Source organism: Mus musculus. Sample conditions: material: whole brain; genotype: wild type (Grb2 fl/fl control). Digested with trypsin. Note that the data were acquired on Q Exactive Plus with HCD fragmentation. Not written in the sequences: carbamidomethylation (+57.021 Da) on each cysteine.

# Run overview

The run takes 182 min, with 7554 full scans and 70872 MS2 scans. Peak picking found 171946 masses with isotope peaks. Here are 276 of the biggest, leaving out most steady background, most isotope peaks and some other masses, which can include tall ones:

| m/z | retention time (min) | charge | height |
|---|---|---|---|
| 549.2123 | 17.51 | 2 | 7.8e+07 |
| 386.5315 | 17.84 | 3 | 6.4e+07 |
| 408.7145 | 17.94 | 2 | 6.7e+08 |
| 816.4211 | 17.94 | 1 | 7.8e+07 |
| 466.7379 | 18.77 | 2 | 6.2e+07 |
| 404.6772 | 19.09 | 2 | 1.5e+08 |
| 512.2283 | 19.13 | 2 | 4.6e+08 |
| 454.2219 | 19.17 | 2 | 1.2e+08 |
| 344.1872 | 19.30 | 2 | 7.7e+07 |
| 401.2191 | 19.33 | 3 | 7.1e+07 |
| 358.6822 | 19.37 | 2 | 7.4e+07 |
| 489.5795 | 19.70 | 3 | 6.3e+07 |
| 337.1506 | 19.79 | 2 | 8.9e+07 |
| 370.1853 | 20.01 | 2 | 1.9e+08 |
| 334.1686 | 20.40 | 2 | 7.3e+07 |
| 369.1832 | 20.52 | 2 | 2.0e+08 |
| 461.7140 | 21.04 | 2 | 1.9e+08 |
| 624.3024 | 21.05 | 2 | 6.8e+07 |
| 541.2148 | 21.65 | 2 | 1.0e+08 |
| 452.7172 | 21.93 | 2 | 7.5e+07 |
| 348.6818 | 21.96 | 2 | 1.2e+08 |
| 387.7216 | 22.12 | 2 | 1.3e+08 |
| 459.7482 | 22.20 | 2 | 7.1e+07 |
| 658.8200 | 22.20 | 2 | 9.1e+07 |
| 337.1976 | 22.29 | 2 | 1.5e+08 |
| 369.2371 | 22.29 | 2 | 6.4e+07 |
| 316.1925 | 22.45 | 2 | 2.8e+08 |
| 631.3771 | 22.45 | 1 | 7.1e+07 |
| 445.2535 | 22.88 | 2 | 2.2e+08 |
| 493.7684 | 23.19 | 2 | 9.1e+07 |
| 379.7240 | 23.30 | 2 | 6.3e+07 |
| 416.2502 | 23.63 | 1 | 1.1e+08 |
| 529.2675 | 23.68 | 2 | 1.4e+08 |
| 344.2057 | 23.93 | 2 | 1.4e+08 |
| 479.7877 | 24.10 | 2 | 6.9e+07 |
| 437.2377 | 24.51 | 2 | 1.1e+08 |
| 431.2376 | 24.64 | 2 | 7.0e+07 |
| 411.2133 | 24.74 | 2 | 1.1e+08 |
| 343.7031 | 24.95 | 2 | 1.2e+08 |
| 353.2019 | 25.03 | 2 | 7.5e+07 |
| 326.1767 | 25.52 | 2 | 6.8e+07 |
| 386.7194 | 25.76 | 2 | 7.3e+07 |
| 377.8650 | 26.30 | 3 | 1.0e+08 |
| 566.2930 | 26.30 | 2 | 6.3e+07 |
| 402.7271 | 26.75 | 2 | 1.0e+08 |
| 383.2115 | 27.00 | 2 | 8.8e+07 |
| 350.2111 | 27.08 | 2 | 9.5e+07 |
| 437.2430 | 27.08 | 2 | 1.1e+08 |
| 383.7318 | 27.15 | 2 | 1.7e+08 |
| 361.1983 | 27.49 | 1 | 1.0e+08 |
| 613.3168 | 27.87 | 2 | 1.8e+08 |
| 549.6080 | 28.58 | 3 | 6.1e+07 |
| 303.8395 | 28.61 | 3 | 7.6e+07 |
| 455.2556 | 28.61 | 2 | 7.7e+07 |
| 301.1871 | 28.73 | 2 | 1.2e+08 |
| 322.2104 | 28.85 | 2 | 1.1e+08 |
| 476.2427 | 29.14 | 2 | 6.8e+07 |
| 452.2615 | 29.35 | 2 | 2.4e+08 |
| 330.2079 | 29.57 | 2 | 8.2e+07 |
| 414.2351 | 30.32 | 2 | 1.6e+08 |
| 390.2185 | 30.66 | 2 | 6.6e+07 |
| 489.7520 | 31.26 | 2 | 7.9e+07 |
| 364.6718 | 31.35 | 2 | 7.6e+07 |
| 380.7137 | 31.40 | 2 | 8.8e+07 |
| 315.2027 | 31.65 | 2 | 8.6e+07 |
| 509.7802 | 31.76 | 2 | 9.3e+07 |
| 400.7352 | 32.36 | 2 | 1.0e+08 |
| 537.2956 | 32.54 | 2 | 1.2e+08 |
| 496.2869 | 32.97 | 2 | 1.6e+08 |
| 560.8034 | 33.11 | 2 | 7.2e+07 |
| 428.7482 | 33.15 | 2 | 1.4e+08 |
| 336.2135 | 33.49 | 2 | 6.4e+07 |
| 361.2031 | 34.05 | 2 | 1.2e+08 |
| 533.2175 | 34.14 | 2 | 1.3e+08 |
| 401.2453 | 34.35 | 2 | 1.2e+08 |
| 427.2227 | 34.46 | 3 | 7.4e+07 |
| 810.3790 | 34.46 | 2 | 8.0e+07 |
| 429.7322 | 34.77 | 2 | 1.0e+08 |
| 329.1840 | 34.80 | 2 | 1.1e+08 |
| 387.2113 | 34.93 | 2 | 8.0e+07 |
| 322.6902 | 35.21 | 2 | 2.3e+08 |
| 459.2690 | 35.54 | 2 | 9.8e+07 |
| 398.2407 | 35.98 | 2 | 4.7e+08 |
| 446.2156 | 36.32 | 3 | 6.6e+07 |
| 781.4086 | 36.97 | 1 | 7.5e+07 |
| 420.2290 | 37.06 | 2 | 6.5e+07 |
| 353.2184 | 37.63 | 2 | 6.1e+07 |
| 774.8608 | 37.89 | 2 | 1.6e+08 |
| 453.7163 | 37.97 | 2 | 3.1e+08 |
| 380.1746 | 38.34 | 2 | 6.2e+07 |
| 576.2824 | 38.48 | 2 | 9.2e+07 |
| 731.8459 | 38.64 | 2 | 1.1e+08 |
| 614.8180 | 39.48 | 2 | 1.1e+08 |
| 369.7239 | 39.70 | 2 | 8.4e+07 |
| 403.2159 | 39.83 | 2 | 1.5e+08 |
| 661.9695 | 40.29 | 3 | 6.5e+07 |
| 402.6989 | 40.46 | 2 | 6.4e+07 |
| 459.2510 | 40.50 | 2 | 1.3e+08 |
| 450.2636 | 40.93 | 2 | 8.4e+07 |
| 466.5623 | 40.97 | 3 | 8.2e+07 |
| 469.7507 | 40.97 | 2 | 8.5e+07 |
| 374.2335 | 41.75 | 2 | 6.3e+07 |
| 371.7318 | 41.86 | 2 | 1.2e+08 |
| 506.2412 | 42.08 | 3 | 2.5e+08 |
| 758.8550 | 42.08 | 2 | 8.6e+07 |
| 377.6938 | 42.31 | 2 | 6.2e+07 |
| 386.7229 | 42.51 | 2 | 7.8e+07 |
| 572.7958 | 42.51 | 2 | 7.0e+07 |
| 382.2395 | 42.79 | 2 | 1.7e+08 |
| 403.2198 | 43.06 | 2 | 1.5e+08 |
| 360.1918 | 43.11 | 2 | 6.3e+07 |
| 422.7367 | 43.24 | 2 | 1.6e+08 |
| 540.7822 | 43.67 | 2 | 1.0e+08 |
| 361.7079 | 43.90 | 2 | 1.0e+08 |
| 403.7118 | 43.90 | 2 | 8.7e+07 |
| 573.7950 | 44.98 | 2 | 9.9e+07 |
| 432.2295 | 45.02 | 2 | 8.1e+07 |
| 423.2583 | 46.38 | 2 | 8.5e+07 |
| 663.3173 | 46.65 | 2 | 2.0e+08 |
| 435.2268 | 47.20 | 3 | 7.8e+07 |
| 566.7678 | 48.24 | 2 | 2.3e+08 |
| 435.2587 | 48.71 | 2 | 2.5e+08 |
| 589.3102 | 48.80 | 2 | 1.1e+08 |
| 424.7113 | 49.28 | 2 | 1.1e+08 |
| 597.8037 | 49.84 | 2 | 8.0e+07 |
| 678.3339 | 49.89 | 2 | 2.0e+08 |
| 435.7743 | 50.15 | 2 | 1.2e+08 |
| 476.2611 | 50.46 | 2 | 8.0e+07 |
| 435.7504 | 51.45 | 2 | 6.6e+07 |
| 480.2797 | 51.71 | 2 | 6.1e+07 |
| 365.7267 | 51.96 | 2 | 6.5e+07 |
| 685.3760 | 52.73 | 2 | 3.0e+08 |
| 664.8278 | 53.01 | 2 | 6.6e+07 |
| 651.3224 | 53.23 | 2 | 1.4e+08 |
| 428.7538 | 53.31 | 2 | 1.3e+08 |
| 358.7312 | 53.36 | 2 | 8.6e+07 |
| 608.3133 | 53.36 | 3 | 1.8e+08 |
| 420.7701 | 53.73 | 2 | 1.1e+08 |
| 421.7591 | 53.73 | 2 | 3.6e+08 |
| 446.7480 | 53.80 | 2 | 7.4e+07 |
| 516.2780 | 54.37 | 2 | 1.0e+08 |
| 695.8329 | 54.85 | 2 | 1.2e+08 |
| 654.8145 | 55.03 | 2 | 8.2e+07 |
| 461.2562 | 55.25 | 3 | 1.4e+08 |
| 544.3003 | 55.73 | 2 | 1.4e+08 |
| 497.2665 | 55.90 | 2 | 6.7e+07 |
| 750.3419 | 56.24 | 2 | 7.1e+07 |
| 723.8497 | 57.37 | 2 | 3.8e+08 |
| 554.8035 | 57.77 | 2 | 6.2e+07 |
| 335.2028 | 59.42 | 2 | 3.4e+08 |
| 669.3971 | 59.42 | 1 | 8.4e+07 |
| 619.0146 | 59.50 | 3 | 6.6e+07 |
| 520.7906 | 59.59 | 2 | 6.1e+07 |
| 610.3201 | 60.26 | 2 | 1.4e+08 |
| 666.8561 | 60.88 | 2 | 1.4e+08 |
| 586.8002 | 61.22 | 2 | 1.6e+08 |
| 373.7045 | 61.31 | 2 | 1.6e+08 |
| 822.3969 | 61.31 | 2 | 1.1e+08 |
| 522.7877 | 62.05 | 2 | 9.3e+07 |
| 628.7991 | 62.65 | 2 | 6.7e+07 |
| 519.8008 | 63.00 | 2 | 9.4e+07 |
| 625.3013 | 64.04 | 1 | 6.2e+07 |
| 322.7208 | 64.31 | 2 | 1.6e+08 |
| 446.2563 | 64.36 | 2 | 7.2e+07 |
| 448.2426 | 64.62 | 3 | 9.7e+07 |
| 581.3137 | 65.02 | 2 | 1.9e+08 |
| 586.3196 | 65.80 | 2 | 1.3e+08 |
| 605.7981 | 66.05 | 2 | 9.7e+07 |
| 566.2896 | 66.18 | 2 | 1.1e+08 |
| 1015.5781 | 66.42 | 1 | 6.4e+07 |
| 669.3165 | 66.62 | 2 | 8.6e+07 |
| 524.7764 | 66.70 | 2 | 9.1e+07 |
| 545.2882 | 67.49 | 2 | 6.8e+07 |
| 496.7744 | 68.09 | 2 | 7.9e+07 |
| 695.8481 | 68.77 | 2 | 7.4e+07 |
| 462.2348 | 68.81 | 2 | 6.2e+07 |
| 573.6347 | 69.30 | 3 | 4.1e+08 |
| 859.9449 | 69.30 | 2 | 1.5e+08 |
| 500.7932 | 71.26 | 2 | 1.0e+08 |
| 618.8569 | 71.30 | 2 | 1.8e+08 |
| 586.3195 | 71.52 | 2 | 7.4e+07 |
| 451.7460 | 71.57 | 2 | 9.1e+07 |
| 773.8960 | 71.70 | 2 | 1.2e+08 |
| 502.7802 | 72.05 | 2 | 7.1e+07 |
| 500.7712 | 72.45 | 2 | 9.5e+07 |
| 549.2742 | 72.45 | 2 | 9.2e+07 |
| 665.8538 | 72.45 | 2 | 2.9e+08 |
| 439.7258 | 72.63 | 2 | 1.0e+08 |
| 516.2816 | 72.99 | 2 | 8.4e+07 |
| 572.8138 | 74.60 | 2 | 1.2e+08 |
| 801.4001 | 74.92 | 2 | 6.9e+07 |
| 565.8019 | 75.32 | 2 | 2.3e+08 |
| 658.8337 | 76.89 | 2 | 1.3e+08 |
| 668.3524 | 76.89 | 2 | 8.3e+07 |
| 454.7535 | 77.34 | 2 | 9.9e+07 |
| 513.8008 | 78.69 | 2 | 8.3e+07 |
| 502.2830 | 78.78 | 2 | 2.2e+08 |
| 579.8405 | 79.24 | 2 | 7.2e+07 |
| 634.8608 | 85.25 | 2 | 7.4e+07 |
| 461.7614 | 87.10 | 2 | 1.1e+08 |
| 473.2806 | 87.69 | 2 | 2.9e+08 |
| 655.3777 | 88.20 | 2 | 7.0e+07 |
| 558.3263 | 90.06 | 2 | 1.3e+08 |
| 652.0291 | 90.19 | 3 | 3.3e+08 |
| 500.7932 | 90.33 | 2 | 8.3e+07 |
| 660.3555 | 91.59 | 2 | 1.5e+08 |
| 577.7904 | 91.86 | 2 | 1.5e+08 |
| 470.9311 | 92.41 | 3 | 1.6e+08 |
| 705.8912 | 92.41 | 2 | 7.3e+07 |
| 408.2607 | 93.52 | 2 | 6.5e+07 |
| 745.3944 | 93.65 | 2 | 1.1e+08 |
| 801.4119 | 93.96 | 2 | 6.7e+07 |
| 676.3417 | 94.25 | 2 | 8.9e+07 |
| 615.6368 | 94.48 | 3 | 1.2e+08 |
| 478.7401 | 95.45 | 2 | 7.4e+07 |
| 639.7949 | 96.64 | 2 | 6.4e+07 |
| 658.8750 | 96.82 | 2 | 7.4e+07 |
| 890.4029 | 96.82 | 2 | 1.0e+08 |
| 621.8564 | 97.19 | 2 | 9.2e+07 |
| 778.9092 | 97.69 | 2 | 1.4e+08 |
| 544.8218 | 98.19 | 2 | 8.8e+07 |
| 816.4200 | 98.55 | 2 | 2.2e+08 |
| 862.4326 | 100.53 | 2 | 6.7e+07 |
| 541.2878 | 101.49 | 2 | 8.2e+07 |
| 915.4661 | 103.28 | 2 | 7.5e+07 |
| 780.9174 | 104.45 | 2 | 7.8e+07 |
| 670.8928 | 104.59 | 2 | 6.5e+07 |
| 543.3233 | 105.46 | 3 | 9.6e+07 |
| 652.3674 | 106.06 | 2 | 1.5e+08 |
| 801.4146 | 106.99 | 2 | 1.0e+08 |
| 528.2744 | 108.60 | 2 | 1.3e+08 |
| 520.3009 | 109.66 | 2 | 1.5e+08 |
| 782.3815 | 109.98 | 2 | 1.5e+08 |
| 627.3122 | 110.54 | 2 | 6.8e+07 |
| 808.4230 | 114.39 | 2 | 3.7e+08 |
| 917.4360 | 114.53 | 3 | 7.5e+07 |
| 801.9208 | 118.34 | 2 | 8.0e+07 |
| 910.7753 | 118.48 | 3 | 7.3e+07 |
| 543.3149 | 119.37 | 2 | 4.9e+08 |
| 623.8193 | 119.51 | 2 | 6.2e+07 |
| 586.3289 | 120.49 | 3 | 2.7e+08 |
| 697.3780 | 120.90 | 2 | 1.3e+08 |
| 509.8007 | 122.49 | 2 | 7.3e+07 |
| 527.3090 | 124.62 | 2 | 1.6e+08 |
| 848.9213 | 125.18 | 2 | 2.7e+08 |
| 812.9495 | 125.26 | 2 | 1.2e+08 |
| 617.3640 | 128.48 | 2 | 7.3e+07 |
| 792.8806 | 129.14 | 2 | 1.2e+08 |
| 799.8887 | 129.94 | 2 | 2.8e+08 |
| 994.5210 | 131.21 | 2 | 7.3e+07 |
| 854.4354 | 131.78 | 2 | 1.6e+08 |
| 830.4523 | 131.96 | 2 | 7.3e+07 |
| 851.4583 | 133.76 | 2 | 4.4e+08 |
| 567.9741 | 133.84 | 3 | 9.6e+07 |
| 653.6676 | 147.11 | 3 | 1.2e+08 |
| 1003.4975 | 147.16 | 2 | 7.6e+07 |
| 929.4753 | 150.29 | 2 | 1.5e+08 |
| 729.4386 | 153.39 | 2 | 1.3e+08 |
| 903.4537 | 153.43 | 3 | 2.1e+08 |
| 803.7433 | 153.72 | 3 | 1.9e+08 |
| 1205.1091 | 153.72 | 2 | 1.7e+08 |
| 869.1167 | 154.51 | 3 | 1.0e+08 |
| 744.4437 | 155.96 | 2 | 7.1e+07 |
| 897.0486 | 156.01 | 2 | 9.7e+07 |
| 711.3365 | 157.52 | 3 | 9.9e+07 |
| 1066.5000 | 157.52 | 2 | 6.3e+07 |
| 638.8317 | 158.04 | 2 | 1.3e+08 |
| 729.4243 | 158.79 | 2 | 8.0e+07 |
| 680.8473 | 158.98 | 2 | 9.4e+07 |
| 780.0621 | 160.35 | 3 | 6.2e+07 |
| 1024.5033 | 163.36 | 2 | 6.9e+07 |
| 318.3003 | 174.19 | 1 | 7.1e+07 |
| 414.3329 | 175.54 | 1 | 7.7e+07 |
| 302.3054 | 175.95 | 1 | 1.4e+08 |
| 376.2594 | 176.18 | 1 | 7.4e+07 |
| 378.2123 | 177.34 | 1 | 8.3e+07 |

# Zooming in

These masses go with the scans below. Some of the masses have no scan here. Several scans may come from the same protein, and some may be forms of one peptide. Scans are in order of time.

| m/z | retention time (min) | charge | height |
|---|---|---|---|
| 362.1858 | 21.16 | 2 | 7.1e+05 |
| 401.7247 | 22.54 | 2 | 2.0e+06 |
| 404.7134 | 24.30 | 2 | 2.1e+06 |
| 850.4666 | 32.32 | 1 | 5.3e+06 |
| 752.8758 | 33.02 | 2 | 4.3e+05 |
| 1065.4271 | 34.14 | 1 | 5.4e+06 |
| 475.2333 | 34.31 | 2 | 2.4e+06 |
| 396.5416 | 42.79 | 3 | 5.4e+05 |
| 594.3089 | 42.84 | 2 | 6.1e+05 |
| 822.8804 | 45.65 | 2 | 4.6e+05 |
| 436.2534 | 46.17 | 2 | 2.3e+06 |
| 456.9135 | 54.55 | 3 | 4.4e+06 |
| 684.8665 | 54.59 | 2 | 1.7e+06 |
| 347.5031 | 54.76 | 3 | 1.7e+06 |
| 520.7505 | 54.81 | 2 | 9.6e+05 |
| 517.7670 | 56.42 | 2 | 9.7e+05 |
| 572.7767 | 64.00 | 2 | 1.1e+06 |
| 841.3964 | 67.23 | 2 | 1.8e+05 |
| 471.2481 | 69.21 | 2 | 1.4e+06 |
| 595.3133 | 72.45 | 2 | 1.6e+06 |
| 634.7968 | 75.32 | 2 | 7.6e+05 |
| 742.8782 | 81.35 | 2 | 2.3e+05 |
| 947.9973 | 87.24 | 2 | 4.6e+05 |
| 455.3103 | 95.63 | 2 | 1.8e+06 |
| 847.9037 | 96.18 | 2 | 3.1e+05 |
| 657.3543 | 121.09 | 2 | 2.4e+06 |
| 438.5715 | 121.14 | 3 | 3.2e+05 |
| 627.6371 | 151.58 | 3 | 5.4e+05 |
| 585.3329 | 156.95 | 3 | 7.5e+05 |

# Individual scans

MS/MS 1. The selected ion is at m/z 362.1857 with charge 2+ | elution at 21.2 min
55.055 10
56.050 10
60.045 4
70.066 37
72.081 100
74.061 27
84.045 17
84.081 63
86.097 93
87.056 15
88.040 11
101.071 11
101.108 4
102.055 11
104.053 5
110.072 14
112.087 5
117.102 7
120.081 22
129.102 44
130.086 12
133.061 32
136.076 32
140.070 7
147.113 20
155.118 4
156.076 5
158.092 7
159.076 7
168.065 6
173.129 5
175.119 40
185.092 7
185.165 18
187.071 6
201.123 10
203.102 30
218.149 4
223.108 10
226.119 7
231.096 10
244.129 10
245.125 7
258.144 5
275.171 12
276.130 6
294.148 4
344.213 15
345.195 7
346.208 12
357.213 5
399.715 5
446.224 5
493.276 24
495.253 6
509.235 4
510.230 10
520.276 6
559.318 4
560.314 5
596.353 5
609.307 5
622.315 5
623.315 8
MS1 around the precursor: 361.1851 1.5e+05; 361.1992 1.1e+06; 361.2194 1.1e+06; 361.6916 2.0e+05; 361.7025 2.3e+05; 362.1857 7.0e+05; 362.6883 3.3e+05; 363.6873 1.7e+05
Peptide call: TEFAGAK [confident]
Annotation: 74.06: a1, 84.05: Imm-E-H2O, 84.08: Imm-K-NH3, 101.11: Imm-K, 102.06: Imm-E, 120.08: Imm-F, 129.10: y1-H2O, 130.09: y1-NH3, 147.11: y1, 201.12: y2-NH3, 203.10: a2, 218.15: y2, 231.10: b2, 258.14: y3-NH3, 275.17: y3, 346.21: y4, 493.28: y5, 622.32: y6

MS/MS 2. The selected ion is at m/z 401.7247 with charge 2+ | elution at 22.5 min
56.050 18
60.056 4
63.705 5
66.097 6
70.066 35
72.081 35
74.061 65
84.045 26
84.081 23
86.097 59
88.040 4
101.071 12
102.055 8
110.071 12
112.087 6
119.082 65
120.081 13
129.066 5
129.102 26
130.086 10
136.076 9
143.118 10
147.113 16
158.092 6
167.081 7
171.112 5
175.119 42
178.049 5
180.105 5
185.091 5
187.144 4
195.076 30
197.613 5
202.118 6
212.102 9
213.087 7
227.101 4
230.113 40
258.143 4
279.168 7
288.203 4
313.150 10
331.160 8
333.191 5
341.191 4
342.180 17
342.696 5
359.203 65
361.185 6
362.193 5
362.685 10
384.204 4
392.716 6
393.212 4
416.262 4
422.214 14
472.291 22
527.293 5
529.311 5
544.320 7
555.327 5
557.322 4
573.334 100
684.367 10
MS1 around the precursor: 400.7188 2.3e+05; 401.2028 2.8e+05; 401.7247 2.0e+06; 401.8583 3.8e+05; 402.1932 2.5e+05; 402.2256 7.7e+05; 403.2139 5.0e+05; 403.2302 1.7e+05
Peptide call: TQTLPSR [confident]
Annotation: 70.07: Imm-P, 74.06: a1, 84.05: Imm-Q-NH3, 86.10: Imm-L/I, 101.07: Imm-Q, 112.09: Imm-R-NH3, 158.09: y1-NH3, 167.08: internal-PS-H2O, 175.12: y1, 185.09: internal-PS, 202.12: a2, 212.10: b2-H2O, 213.09: b2-NH3, 230.11: b2, 313.15: b3-H2O, 331.16: b3, 341.19: y3-H2O, 342.18: y3-NH3, 359.20: y3, 392.72: p-H2O^2, 393.21: p-NH3^2, 472.29: y4, 555.33: y5-H2O, 573.33: y5, 684.37: y6-NH3

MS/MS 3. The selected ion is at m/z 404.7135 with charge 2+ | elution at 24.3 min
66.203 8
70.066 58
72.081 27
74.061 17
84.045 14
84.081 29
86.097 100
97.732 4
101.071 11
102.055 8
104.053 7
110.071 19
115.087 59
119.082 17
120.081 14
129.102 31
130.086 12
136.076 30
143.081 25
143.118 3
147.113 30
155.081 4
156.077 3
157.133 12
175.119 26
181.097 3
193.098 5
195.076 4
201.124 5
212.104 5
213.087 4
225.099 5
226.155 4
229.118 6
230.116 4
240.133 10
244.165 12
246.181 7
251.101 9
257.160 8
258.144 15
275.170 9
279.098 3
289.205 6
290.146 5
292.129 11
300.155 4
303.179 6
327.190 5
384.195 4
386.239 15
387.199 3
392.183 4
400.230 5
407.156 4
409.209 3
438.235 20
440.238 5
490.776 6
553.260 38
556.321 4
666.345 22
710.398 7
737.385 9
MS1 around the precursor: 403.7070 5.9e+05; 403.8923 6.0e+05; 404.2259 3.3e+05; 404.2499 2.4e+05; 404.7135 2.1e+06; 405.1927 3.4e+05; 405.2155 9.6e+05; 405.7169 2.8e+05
Peptide call: AAIDYQK [confident]
Annotation: 84.05: Imm-Q-NH3, 84.08: Imm-K-NH3, 86.10: Imm-L/I, 101.07: Imm-Q, 115.09: a2, 129.10: y1-H2O, 130.09: y1-NH3, 136.08: Imm-Y, 143.08: b2, 147.11: y1, 201.12: internal-ID-CO, 229.12: internal-ID, 251.10: internal-DY-CO, 257.16: y2-H2O, 258.14: y2-NH3, 275.17: y2, 279.10: internal-DY, 292.13: internal-YQ, 300.16: internal-AID, 392.18: internal-IDY, 407.16: internal-DYQ, 438.24: y3, 553.26: y4, 666.35: y5, 737.39: y6

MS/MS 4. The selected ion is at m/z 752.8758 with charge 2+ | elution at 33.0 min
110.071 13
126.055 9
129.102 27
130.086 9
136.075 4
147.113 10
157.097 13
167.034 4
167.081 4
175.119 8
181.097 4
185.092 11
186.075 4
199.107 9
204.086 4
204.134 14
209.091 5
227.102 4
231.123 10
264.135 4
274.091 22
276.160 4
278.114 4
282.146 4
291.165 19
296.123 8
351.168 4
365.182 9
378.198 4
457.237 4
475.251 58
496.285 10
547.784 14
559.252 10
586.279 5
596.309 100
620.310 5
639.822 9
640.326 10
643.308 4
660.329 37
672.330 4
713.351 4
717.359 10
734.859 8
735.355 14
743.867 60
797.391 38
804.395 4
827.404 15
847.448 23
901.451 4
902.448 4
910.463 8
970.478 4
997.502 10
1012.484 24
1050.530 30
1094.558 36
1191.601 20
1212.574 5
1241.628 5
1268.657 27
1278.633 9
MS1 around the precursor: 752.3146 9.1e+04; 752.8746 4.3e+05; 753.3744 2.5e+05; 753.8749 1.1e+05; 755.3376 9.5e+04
Peptide call: EPSPPSIHGQPSSGK [confident]
Annotation: 110.07: Imm-H, 129.10: y1-H2O, 130.09: y1-NH3, 147.11: y1, 157.10: internal-PS-CO, 167.08: internal-PS-H2O, 185.09: internal-PS, 199.11: a2, 204.13: y2, 209.09: b2-H2O, 227.10: b2, 264.14: internal-PSP-H2O, 282.15: internal-PSP, 291.17: y3, 296.12: b3-H2O, 378.20: y4, 457.24: y5-H2O, 475.25: y5, 547.78: y11^2, 586.28: y6-NH3, 596.31: y12^2, 620.31: internal-PSIHGQ, 639.82: y13^2, 640.33: y13^2+i, 643.31: y7-NH3, 660.33: y7, 743.87: p-H2O^2, 797.39: y8, 827.40: b8-H2O, 902.45: b9, 910.46: y9, 997.50: y10, 1012.48: b10-H2O, 1094.56: y11, 1191.60: y12, 1278.63: y13

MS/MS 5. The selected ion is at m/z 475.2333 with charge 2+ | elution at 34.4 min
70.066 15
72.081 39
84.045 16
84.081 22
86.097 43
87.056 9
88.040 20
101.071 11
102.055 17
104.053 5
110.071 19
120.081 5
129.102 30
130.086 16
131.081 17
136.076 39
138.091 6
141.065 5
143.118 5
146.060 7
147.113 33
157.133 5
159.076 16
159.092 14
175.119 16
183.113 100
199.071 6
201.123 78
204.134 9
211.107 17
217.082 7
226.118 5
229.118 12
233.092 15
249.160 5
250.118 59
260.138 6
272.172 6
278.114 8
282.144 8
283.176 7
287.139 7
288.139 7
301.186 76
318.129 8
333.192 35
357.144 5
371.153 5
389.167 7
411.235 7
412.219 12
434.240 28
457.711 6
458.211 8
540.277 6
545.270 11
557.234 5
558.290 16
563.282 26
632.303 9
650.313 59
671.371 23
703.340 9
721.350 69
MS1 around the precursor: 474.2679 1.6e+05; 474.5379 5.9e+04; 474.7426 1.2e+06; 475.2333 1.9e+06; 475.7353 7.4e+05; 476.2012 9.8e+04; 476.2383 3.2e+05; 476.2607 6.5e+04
Peptide call: EVASETWK [confident]
Annotation: 72.08: Imm-V, 84.05: Imm-E-H2O, 84.08: Imm-K-NH3, 102.06: a1, 129.10: y1-H2O, 130.09: y1-NH3, 147.11: y1, 159.09: Imm-W, 201.12: a2, 211.11: b2-H2O, 229.12: b2, 282.14: y4^2, 318.13: internal-SET, 333.19: y2, 389.17: internal-ASET, 434.24: y3, 545.27: y4-H2O, 563.28: y4, 632.30: y5-H2O, 650.31: y5, 703.34: y6-H2O, 721.35: y6

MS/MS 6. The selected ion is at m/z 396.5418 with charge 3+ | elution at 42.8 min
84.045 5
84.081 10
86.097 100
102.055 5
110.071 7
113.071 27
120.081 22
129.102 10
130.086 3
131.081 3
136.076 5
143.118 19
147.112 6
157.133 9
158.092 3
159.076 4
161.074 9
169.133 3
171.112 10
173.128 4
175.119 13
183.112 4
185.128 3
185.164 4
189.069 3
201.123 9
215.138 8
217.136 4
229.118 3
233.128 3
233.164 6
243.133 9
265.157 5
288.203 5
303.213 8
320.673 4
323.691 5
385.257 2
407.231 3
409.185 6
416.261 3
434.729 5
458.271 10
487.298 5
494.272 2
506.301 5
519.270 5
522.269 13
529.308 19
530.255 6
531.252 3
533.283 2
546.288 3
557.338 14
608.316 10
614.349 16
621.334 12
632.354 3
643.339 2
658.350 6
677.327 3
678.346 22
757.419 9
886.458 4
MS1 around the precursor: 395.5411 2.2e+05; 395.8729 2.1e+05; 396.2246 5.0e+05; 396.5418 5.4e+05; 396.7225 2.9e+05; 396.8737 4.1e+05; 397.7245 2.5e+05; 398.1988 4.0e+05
Peptide call: GMIEVEPEKR [confident]
Annotation: 84.05: Imm-E-H2O, 84.08: Imm-K-NH3, 86.10: Imm-L/I, 102.06: Imm-E, 158.09: y1-NH3, 161.07: a2, 175.12: y1, 189.07: b2, 265.16: y4^2, 303.21: y2, 320.67: y5-H2O^2, 434.73: y7-H2O^2, 529.31: y4, 658.35: y5, 757.42: y6, 886.46: y7

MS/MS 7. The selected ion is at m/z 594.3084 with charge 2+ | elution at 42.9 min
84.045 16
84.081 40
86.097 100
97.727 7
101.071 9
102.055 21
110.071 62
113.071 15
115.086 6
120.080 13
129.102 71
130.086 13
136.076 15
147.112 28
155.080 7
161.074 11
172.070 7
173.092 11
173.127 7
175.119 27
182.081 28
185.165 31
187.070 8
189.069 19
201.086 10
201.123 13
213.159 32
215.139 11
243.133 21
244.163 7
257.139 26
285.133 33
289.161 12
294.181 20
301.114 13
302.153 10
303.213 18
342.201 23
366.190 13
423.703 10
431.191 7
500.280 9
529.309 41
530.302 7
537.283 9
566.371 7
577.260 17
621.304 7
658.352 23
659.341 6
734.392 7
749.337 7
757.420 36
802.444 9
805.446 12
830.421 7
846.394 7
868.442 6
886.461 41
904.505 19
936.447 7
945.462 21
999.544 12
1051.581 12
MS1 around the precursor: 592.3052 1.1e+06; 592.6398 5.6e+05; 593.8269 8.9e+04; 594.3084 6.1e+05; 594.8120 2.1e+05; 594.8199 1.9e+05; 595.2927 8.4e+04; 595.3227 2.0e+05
Same neutral mass as scan 6, at another charge and at about the same time. The peaks in common include scan 6's b2, y1, y2, y4, y5, y6 and y7.
Peptide call: GMIEVEPEKR [confident]
Annotation: 84.05: Imm-E-H2O, 84.08: Imm-K-NH3, 86.10: Imm-L/I, 102.06: Imm-E, 161.07: a2, 175.12: y1, 189.07: b2, 302.15: b3, 303.21: y2, 342.20: internal-IEV, 431.19: b4, 500.28: y8^2, 529.31: y4, 658.35: y5, 757.42: y6, 886.46: y7, 999.54: y8

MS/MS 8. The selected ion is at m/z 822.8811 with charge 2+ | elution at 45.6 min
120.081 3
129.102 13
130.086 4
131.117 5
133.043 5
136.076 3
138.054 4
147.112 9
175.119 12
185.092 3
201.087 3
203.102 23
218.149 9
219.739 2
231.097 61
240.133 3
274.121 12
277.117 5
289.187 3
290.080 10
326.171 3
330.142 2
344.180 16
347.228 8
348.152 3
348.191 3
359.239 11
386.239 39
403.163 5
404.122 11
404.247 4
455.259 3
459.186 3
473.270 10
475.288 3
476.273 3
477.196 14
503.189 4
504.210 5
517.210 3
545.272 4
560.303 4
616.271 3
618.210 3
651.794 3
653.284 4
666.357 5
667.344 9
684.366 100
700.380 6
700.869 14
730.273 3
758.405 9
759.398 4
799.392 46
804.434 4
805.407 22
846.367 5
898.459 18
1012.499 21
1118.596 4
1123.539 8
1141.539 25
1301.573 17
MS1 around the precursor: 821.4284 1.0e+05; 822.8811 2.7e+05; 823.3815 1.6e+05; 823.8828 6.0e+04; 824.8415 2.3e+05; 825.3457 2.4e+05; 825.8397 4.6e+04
Peptide call: TELCENVDPNSPAAK [confident]
Annotation: 129.10: y1-H2O, 130.09: y1-NH3, 133.04: Imm-C(cam), 147.11: y1, 185.09: internal-SP, 203.10: a2, 218.15: y2, 231.10: b2, 240.13: internal-PAA, 274.12: internal-LC, 289.19: y3, 290.08: internal-CE, 326.17: b3-H2O, 344.18: b3, 386.24: y4, 403.16: internal-ELC, 404.12: internal-CEN, 455.26: y5-H2O, 473.27: y5, 503.19: internal-CENV, 504.21: b4, 517.21: internal-LCEN, 666.36: y7-H2O, 667.34: y7-NH3, 684.37: y7, 730.27: b6-NH3, 799.39: y8, 846.37: b7, 898.46: y9, 1012.50: y10, 1123.54: y11-H2O, 1141.54: y11, 1301.57: y12

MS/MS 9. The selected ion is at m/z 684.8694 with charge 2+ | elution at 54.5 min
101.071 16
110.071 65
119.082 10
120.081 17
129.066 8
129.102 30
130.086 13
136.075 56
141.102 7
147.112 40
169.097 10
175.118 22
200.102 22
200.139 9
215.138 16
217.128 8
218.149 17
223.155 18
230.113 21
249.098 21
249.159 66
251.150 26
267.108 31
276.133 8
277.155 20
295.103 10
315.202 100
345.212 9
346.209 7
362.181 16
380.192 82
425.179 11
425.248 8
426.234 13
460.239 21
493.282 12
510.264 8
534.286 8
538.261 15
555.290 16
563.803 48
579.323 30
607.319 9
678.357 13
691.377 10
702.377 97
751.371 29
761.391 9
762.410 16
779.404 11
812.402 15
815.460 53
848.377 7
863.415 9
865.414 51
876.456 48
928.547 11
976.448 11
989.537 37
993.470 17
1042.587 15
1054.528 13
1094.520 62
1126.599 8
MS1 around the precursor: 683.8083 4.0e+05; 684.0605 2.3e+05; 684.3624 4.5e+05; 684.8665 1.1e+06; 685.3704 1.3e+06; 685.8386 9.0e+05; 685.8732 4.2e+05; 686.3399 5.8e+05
Peptide call: IEHLNATFQPAK [confident]
Annotation: 101.07: Imm-Q, 110.07: Imm-H, 120.08: Imm-F, 129.10: y1-H2O, 130.09: y1-NH3, 141.10: internal-PA-CO, 147.11: y1, 169.10: internal-PA, 200.14: y2-H2O, 215.14: a2, 218.15: y2, 223.16: internal-HL-CO, 249.10: internal-EH-H2O, 251.15: internal-HL, 267.11: internal-EH, 276.13: internal-FQ, 315.20: y3, 362.18: b3-H2O, 380.19: b3, 425.25: y4-H2O, 426.23: y4-NH3, 555.29: y10-NH3^2, 563.80: y10^2, 607.32: b5, 678.36: b6, 691.38: y6, 761.39: b7-H2O, 762.41: y7, 779.40: b7, 876.46: y8, 989.54: y9, 1054.53: b9, 1126.60: y10
Likely co-fragmented peptide: YITQNGDYQLR, 2+, precursor 685.84. Ions: 175.12: y1, 277.16: b2, 579.32: y4, 751.37: y6, 865.41: y7, 993.47: y8, 1094.52: y9

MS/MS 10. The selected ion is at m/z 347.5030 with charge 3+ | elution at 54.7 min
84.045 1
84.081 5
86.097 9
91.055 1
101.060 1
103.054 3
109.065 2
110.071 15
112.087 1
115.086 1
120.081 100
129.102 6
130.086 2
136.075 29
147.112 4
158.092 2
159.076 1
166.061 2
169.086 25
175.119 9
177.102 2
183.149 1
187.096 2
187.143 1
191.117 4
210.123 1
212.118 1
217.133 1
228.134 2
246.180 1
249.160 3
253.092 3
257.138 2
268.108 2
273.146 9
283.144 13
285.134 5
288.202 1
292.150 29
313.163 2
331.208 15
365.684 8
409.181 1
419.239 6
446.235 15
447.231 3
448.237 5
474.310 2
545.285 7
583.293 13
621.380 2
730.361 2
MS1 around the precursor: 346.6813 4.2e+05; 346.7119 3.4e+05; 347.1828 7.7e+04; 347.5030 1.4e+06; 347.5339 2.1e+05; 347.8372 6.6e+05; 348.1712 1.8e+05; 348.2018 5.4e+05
Peptide call: FYFHDGVR [confident]
Annotation: 110.07: Imm-H, 112.09: Imm-R-NH3, 120.08: Imm-F, 136.08: Imm-Y, 158.09: y1-NH3, 175.12: y1, 253.09: internal-HD, 257.14: internal-FH-CO, 283.14: a2, 285.13: internal-FH, 292.15: y5^2, 331.21: y3, 365.68: y6^2, 409.18: internal-HDGV, 446.24: y4, 583.29: y5, 730.36: y6

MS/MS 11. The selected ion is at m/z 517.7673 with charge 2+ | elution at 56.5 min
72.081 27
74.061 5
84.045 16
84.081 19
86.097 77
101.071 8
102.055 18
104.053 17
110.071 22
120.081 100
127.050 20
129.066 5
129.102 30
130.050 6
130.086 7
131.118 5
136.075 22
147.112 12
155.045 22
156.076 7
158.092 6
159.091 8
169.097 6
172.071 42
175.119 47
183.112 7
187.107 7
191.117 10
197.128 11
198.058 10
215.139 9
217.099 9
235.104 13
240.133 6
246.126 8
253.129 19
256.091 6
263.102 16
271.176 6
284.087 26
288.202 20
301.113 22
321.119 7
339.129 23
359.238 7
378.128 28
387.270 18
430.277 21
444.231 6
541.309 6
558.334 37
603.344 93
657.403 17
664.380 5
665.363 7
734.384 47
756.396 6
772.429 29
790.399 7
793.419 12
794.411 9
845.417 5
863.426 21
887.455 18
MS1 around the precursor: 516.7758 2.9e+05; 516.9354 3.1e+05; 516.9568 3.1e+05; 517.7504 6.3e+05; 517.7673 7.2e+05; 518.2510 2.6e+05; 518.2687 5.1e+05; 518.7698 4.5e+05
Peptide call: FDDVQAAIR [confident]
Annotation: 72.08: Imm-V, 84.05: Imm-Q-NH3, 86.10: Imm-L/I, 101.07: Imm-Q, 120.08: Imm-F, 158.09: y1-NH3, 175.12: y1, 235.10: a2, 263.10: b2, 271.18: y2-NH3, 288.20: y2, 359.24: y3, 378.13: b3, 430.28: y4, 444.23: y8^2, 541.31: y5-NH3, 558.33: y5, 657.40: y6, 772.43: y7, 887.46: y8
Likely co-fragmented peptide: GNEMSEVLR, 2+, precursor 517.75. Ions: 172.07: b2, 301.11: b3, 387.27: y3, 603.34: y5, 734.38: y6, 863.43: y7

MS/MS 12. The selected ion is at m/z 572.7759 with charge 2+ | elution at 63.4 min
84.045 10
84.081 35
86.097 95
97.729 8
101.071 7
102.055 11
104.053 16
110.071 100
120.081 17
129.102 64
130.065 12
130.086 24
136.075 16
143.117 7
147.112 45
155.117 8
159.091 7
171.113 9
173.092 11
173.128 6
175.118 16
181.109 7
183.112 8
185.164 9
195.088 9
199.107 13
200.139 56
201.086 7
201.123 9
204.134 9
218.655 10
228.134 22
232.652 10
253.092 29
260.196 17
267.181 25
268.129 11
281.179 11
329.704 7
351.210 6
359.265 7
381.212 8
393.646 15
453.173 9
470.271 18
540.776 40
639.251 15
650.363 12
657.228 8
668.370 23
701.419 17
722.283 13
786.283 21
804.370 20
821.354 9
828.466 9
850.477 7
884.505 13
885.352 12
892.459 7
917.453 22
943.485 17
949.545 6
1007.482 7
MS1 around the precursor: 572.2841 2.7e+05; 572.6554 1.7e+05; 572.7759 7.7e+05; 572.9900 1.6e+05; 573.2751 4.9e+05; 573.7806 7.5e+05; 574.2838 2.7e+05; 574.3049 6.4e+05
Peptide call: HDEAWM[+15.9949]VLK [confident]
Annotation: 84.05: Imm-E-H2O, 84.08: Imm-K-NH3, 86.10: Imm-L/I, 102.06: Imm-E, 104.05: Imm-M, 110.07: Imm-H, 129.10: y1-H2O, 130.09: y1-NH3, 147.11: y1, 159.09: Imm-W, 253.09: b2, 260.20: y2, 359.27: y3, 393.65: b6^2, 453.17: b4, 540.78: p-CH4SO^2, 639.25: b5, 722.28: b6-CH4SO, 786.28: b6, 821.35: b7-CH4SO, 885.35: b7, 892.46: y7, 943.49: y8-CH4SO, 1007.48: y8

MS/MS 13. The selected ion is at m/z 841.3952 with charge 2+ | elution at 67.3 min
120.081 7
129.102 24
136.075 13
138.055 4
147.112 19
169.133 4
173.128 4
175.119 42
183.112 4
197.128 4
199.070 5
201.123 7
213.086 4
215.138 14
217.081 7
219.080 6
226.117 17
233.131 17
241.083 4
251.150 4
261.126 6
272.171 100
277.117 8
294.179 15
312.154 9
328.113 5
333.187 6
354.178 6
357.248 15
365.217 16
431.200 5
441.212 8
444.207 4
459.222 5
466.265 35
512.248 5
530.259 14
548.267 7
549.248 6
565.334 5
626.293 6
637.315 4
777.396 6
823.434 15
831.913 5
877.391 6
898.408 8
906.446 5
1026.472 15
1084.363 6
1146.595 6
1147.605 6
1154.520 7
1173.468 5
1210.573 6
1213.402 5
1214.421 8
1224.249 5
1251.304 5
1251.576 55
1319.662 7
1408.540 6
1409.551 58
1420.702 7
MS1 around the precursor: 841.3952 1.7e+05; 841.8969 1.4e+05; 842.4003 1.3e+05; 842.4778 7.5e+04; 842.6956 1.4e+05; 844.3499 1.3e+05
Peptide call: DTITPQQSYVNMER [confident]
Annotation: 136.08: Imm-Y, 175.12: y1, 199.07: b2-H2O, 217.08: b2, 312.15: b3-H2O, 354.18: internal-PQQ, 441.21: internal-PQQS, 549.25: y4, 626.29: y10^2, 898.41: y7, 1026.47: y8, 1154.52: y9, 1251.58: y10

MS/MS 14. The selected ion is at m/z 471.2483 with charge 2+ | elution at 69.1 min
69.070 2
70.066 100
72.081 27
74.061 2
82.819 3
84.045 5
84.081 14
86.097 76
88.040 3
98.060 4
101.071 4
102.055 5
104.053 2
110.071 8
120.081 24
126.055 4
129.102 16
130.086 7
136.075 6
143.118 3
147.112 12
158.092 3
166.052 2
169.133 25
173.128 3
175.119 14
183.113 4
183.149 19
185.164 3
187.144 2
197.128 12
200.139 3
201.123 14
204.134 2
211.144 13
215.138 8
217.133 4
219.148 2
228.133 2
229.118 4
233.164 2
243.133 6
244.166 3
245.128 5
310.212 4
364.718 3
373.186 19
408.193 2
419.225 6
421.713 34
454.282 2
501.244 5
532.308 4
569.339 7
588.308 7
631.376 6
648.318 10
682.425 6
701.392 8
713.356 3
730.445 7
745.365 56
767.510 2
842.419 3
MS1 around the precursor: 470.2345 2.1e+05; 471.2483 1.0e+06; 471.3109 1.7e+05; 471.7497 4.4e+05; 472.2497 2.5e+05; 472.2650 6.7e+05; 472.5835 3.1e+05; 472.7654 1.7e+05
Peptide call: VPPFYYR [confident]
Annotation: 70.07: Imm-P, 72.08: Imm-V, 120.08: Imm-F, 136.08: Imm-Y, 158.09: y1-NH3, 169.13: a2, 175.12: y1, 197.13: b2, 217.13: internal-PF-CO, 245.13: internal-PF, 373.19: y5^2, 408.19: internal-PFY, 421.71: y6^2, 501.24: y3, 648.32: y4, 745.37: y5, 842.42: y6

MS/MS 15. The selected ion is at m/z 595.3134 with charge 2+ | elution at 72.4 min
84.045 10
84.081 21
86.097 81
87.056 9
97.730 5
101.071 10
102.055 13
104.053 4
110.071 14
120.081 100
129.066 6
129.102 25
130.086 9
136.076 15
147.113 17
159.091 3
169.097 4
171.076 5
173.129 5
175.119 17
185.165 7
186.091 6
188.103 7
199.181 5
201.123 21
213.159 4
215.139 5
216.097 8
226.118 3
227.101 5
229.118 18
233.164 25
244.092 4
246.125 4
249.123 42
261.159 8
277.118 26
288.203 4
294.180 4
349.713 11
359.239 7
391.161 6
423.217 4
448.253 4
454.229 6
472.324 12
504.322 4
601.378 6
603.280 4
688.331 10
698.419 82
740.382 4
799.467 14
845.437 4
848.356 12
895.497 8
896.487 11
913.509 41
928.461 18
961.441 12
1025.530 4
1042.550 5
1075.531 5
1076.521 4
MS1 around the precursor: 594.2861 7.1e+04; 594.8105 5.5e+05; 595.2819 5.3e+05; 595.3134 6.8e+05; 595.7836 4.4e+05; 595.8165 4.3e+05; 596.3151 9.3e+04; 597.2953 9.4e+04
Peptide call: FENTPEIAIR [confident]
Annotation: 84.05: Imm-E-H2O, 86.10: Imm-L/I, 87.06: Imm-N, 102.06: Imm-E, 120.08: Imm-F, 175.12: y1, 188.10: internal-NT-CO, 216.10: internal-NT, 227.10: internal-PE, 244.09: internal-EN, 249.12: a2, 277.12: b2, 288.20: y2, 349.71: y6^2, 359.24: y3, 391.16: b3, 448.25: y8-H2O^2, 472.32: y4, 698.42: y6, 799.47: y7, 895.50: y8-H2O, 896.49: y8-NH3, 913.51: y8, 1025.53: y9-NH3, 1042.55: y9
Likely co-fragmented peptide: VELCSFSGYK, 2+, precursor 595.28. Ions: 147.11: y1, 229.12: b2, 454.23: y4, 688.33: y6, 848.36: y7, 961.44: y8

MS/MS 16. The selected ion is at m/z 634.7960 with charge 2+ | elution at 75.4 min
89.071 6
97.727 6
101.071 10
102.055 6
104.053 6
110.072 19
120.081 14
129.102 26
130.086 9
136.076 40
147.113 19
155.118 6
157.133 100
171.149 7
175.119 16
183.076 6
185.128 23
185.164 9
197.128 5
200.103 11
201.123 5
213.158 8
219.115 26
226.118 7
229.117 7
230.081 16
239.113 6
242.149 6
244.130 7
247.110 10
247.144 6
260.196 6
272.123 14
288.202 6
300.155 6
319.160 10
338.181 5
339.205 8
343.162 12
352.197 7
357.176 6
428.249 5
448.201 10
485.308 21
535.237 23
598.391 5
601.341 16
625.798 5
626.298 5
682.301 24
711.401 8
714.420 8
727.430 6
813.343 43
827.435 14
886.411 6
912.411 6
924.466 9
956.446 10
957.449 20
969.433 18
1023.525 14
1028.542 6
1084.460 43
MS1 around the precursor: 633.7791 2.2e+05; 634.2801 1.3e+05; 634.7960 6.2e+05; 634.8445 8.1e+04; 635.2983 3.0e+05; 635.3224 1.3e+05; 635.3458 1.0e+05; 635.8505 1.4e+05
Peptide call: AIDGVMFSEGDK [confident]
Annotation: 102.06: Imm-E, 104.05: Imm-M, 120.08: Imm-F, 129.10: y1-H2O, 130.09: y1-NH3, 147.11: y1, 157.13: a2, 185.13: b2, 201.12: internal-ID-CO, 229.12: internal-ID, 244.13: y2-H2O, 272.12: internal-DGV, 300.16: b3, 319.16: y3, 357.18: b4, 448.20: y4, 535.24: y5, 682.30: y6, 813.34: y7, 912.41: y8, 969.43: y9, 1084.46: y10

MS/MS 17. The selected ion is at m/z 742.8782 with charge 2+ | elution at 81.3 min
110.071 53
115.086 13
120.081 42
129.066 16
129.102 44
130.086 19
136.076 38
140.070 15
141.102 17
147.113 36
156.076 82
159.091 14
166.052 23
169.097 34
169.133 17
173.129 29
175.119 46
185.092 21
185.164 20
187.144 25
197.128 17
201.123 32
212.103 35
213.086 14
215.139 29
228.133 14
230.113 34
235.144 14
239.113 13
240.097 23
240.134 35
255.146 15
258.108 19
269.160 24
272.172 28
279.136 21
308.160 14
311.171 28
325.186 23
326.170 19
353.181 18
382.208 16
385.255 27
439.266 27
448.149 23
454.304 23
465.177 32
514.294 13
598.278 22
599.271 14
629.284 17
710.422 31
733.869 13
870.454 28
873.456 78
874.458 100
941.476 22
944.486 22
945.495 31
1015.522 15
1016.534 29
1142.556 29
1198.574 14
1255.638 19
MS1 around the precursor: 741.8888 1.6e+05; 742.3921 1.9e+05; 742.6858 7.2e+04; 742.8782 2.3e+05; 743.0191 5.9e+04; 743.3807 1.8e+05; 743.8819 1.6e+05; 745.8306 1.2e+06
Peptide call: QTISNACGTIGLIH [confident]
Annotation: 110.07: Imm-H, 156.08: y1, 212.10: b2-H2O, 213.09: b2-NH3, 230.11: b2, 269.16: y2, 325.19: b3-H2O, 326.17: b3-NH3, 439.27: y4, 598.28: b6-NH3, 710.42: y7, 733.87: p-H2O^2, 870.45: y8, 941.48: y9, 1142.56: y11, 1198.57: b12-H2O, 1255.64: y12

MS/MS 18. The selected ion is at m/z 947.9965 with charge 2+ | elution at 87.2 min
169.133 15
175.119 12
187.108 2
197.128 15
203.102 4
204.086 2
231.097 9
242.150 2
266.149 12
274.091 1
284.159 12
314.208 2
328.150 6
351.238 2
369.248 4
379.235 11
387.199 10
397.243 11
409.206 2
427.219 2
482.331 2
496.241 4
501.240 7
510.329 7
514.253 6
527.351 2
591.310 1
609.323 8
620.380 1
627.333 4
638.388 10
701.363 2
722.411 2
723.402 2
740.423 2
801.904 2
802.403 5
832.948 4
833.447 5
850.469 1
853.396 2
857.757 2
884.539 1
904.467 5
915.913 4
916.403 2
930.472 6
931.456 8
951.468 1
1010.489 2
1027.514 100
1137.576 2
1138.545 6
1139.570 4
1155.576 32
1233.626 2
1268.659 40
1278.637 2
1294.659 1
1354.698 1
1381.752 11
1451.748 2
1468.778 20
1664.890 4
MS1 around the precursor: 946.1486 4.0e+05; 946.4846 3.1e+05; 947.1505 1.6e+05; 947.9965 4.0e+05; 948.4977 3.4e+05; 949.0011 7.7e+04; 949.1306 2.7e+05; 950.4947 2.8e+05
Peptide call: TEPVSILQPQTTVNPDR [confident]
Annotation: 169.13: internal-PV-CO, 175.12: y1, 187.11: internal-VS, 197.13: internal-PV, 203.10: a2, 231.10: b2, 242.15: internal-LQ, 266.15: internal-PVS-H2O, 284.16: internal-PVS, 314.21: internal-SIL, 328.15: b3, 387.20: y3, 397.24: internal-PVSI, 409.21: b4-H2O, 427.22: b4, 496.24: b5-H2O, 501.24: y4, 510.33: internal-PVSIL, 514.25: b5, 609.32: b6-H2O, 627.33: b6, 638.39: internal-PVSILQ, 701.36: y6, 722.41: b7-H2O, 740.42: b7, 802.40: y7, 832.95: y15^2, 833.45: y15^2+i, 850.47: b8-H2O, 930.47: y8, 1010.49: y9-NH3, 1027.51: y9, 1137.58: y10-H2O, 1138.55: y10-NH3, 1155.58: y10, 1268.66: y11, 1278.64: b12-NH3, 1381.75: y12, 1451.75: y13-NH3, 1468.78: y13, 1664.89: y15

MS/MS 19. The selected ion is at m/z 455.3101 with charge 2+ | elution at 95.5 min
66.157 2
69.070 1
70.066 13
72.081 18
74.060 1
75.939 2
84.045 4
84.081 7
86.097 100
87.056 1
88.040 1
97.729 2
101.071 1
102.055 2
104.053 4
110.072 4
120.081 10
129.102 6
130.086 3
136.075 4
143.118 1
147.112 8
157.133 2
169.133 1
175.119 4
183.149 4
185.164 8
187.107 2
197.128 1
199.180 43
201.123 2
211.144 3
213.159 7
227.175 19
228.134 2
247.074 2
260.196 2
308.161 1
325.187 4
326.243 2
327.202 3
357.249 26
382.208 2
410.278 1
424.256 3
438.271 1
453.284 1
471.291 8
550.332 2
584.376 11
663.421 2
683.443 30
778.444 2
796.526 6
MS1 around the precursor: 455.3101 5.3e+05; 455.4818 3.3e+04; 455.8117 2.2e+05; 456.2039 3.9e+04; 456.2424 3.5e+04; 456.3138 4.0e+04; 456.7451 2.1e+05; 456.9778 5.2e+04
Peptide call: LLVLNPIK [confident]
Annotation: 70.07: Imm-P, 72.08: Imm-V, 84.08: Imm-K-NH3, 86.10: Imm-L/I, 87.06: Imm-N, 129.10: y1-H2O, 130.09: y1-NH3, 147.11: y1, 183.15: internal-PI-CO, 185.16: internal-LV-CO, 199.18: a2, 211.14: internal-PI, 213.16: internal-LV, 227.18: b2, 228.13: internal-LN, 260.20: y2, 325.19: internal-LNP, 326.24: b3, 327.20: internal-VLN, 357.25: y3, 424.26: internal-VLNP, 438.27: internal-LNPI, 453.28: y4-H2O, 471.29: y4, 584.38: y5, 683.44: y6, 796.53: y7

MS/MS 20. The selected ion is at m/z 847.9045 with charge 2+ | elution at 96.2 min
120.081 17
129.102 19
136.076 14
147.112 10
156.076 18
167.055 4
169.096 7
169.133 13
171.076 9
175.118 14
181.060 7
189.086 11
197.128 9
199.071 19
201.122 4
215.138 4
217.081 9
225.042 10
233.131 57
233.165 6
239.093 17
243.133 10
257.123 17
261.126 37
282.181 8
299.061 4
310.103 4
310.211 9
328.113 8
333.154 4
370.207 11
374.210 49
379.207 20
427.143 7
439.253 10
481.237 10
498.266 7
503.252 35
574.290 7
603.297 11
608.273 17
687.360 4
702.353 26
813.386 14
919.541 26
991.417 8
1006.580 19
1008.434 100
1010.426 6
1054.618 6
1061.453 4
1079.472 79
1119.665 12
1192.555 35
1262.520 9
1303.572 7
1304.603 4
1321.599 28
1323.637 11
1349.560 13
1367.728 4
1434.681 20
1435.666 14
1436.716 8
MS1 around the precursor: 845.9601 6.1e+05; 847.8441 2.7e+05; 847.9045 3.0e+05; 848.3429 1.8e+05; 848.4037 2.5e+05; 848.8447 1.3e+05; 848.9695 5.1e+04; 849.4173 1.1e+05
Peptide call: M[+15.9949]ILEIAPTSDNDFGR [confident]
Annotation: 120.08: Imm-F, 169.10: internal-AP, 171.08: internal-TS-H2O, 175.12: y1, 189.09: internal-TS, 197.13: b2-CH4SO, 215.14: internal-LE-CO, 233.13: a2, 243.13: internal-LE, 261.13: b2, 282.18: internal-IAP, 310.21: b3-CH4SO, 374.21: b3, 379.21: y3, 439.25: b4-CH4SO, 503.25: b4, 608.27: y5, 991.42: y9-NH3, 1008.43: y9, 1061.45: y10-H2O, 1079.47: y10, 1192.56: y11, 1321.60: y12, 1434.68: y13

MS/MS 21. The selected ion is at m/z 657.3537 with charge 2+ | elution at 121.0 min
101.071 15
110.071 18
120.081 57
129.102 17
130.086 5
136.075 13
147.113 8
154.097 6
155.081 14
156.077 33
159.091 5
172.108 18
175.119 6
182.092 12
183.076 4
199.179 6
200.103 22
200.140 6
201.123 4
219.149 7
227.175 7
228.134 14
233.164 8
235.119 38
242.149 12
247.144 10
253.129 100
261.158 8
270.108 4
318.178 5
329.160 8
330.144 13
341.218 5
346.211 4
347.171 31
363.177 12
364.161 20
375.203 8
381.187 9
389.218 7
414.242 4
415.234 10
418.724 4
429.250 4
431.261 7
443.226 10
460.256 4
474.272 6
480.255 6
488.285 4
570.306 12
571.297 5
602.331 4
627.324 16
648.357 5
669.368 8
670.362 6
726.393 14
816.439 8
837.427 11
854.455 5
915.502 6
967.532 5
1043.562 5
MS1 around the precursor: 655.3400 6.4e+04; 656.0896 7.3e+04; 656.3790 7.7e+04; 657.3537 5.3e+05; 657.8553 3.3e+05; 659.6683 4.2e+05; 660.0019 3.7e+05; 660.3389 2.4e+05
Peptide call: QAFLQVFVQPH [confident]
Annotation: 101.07: a1, 110.07: Imm-H, 120.08: Imm-F, 156.08: y1, 172.11: a2, 182.09: b2-H2O, 183.08: b2-NH3, 200.10: b2, 200.14: internal-QV-CO, 219.15: internal-VF-CO, 228.13: internal-QV, 233.16: internal-FL-CO, 235.12: y2-H2O, 242.15: internal-LQ, 247.14: internal-VF, 253.13: y2, 261.16: internal-FL, 329.16: b3-H2O, 330.14: b3-NH3, 341.22: internal-LQV, 346.21: internal-VFV, 347.17: b3, 363.18: y3-H2O, 364.16: y3-NH3, 375.20: internal-QVF, 381.19: y3, 389.22: internal-FLQ, 443.23: b4-NH3, 460.26: b4, 474.27: internal-QVFV, 480.26: y4, 488.29: internal-FLQV, 570.31: b5-H2O, 627.32: y5, 669.37: b6-H2O, 726.39: y6, 816.44: b7-H2O, 837.43: y7-NH3, 854.46: y7, 915.50: b8-H2O, 967.53: y8, 1043.56: b9-H2O

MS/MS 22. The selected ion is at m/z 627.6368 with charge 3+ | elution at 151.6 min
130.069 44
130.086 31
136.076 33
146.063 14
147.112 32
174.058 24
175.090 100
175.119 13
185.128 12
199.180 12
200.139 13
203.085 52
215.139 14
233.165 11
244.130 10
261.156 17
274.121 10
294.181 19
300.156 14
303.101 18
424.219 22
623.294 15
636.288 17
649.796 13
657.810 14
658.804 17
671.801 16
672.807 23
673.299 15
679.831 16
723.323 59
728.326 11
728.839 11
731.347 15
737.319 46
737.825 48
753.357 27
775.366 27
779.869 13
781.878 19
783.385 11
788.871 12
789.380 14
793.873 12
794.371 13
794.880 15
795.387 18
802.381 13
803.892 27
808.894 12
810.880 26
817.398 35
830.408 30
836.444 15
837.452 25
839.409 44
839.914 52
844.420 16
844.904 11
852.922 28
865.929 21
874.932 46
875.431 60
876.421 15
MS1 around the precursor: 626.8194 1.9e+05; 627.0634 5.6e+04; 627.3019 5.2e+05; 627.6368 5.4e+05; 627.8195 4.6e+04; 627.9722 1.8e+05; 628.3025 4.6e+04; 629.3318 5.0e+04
Peptide call: no confident match

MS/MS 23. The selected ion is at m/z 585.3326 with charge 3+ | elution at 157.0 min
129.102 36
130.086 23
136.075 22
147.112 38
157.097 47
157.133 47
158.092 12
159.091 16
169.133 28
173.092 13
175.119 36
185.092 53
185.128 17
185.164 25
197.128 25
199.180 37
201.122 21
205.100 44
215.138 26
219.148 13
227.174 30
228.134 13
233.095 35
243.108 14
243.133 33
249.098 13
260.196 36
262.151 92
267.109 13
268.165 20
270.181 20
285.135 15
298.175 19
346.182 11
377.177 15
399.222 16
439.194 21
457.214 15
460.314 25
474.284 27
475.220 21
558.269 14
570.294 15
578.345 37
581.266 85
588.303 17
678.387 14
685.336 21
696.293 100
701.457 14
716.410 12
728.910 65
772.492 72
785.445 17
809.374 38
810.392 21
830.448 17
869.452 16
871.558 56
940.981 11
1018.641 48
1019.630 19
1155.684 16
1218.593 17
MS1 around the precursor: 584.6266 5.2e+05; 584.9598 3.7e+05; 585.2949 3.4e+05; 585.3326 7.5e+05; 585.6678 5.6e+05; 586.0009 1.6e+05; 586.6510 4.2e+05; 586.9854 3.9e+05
Peptide call: [+42.0106]-AALTAEHFVALQSLLK [confident]
Annotation: 129.10: y1-H2O, 130.09: y1-NH3, 147.11: y1, 157.10: a2, 185.09: b2, 260.20: y2, 270.18: a3, 298.18: b3, 399.22: b4, 439.19: internal-TAEH, 460.31: y4, 578.35: y10^2, 678.39: y12^2, 701.46: y6, 728.91: y13^2, 772.49: y7, 785.45: y14^2, 871.56: y8, 1155.68: y10

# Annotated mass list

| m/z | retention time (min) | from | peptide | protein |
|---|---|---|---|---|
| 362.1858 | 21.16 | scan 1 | TEFAGAK | Timm44 |
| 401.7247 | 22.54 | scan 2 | TQTLPSR | Brsk1 |
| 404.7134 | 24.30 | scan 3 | AAIDYQK | Mat2a |
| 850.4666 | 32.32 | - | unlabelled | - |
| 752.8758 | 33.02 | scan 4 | EPSPPSIHGQPSSGK | Ncam2 |
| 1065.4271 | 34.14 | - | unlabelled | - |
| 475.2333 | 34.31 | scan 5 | EVASETWK | Ncam2 |
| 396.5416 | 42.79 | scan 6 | GMIEVEPEKR | Brsk1 |
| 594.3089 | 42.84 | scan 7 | GMIEVEPEKR | Brsk1 |
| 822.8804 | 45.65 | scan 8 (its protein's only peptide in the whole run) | TELCENVDPNSPAAK | Grm7 (rests on one peptide) |
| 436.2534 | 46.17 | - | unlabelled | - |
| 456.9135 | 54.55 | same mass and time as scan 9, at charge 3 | IEHLNATFQPAK | Adap1 |
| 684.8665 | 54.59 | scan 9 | IEHLNATFQPAK | Adap1 |
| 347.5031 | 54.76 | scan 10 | FYFHDGVR | Ipo5 |
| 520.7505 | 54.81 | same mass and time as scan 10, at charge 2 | FYFHDGVR | Ipo5 |
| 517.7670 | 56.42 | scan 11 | FDDVQAAIR | Plxnd1 |
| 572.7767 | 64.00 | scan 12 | HDEAWM[+15.9949]VLK | Sv2a |
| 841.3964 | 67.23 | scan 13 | DTITPQQSYVNMER | Pals2 |
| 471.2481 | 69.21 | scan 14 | VPPFYYR | Adap1 |
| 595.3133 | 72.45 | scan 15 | FENTPEIAIR | Plxnd1 |
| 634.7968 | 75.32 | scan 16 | AIDGVMFSEGDK | Ncam2 |
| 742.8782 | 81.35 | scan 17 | QTISNACGTIGLIH | Uchl3 |
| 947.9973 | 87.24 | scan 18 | TEPVSILQPQTTVNPDR | Nova1 |
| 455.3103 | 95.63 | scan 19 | LLVLNPIK | Mark1 |
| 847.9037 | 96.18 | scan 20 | M[+15.9949]ILEIAPTSDNDFGR | Ncam2 |
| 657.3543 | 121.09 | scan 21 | QAFLQVFVQPH | Ncam2 |
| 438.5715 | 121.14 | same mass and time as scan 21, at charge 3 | QAFLQVFVQPH | Ncam2 |
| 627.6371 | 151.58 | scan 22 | unlabelled | - |
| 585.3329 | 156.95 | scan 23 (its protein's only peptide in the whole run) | [+42.0106]-AALTAEHFVALQSLLK | Commd9 (rests on one peptide) |

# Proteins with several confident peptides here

- Scans 2, 6 and 7: 2 peptides of Serine/threonine-protein kinase BRSK1 (Brsk1, Q5RJI5). These scans cover residues 264-273 and 475-481 of its 778 residues.
- Scans 4, 5, 16, 20 and 21: 5 peptides of Neural cell adhesion molecule 2 (Ncam2, O35136). These scans cover residues 293-303, 337-348, 458-472, 536-543 and 593-607 of its 837 residues.
- Scans 9 and 14: 2 peptides of ArfGAP with dual PH domains 1 (Adap1, E9PY16). These scans cover residues 89-95 and 177-188 of its 374 residues.
- Scans 11 and 15: 2 peptides of Plexin-D1 (Plxnd1, Q3UH93). These scans cover residues 234-243 and 395-403 of its 1925 residues.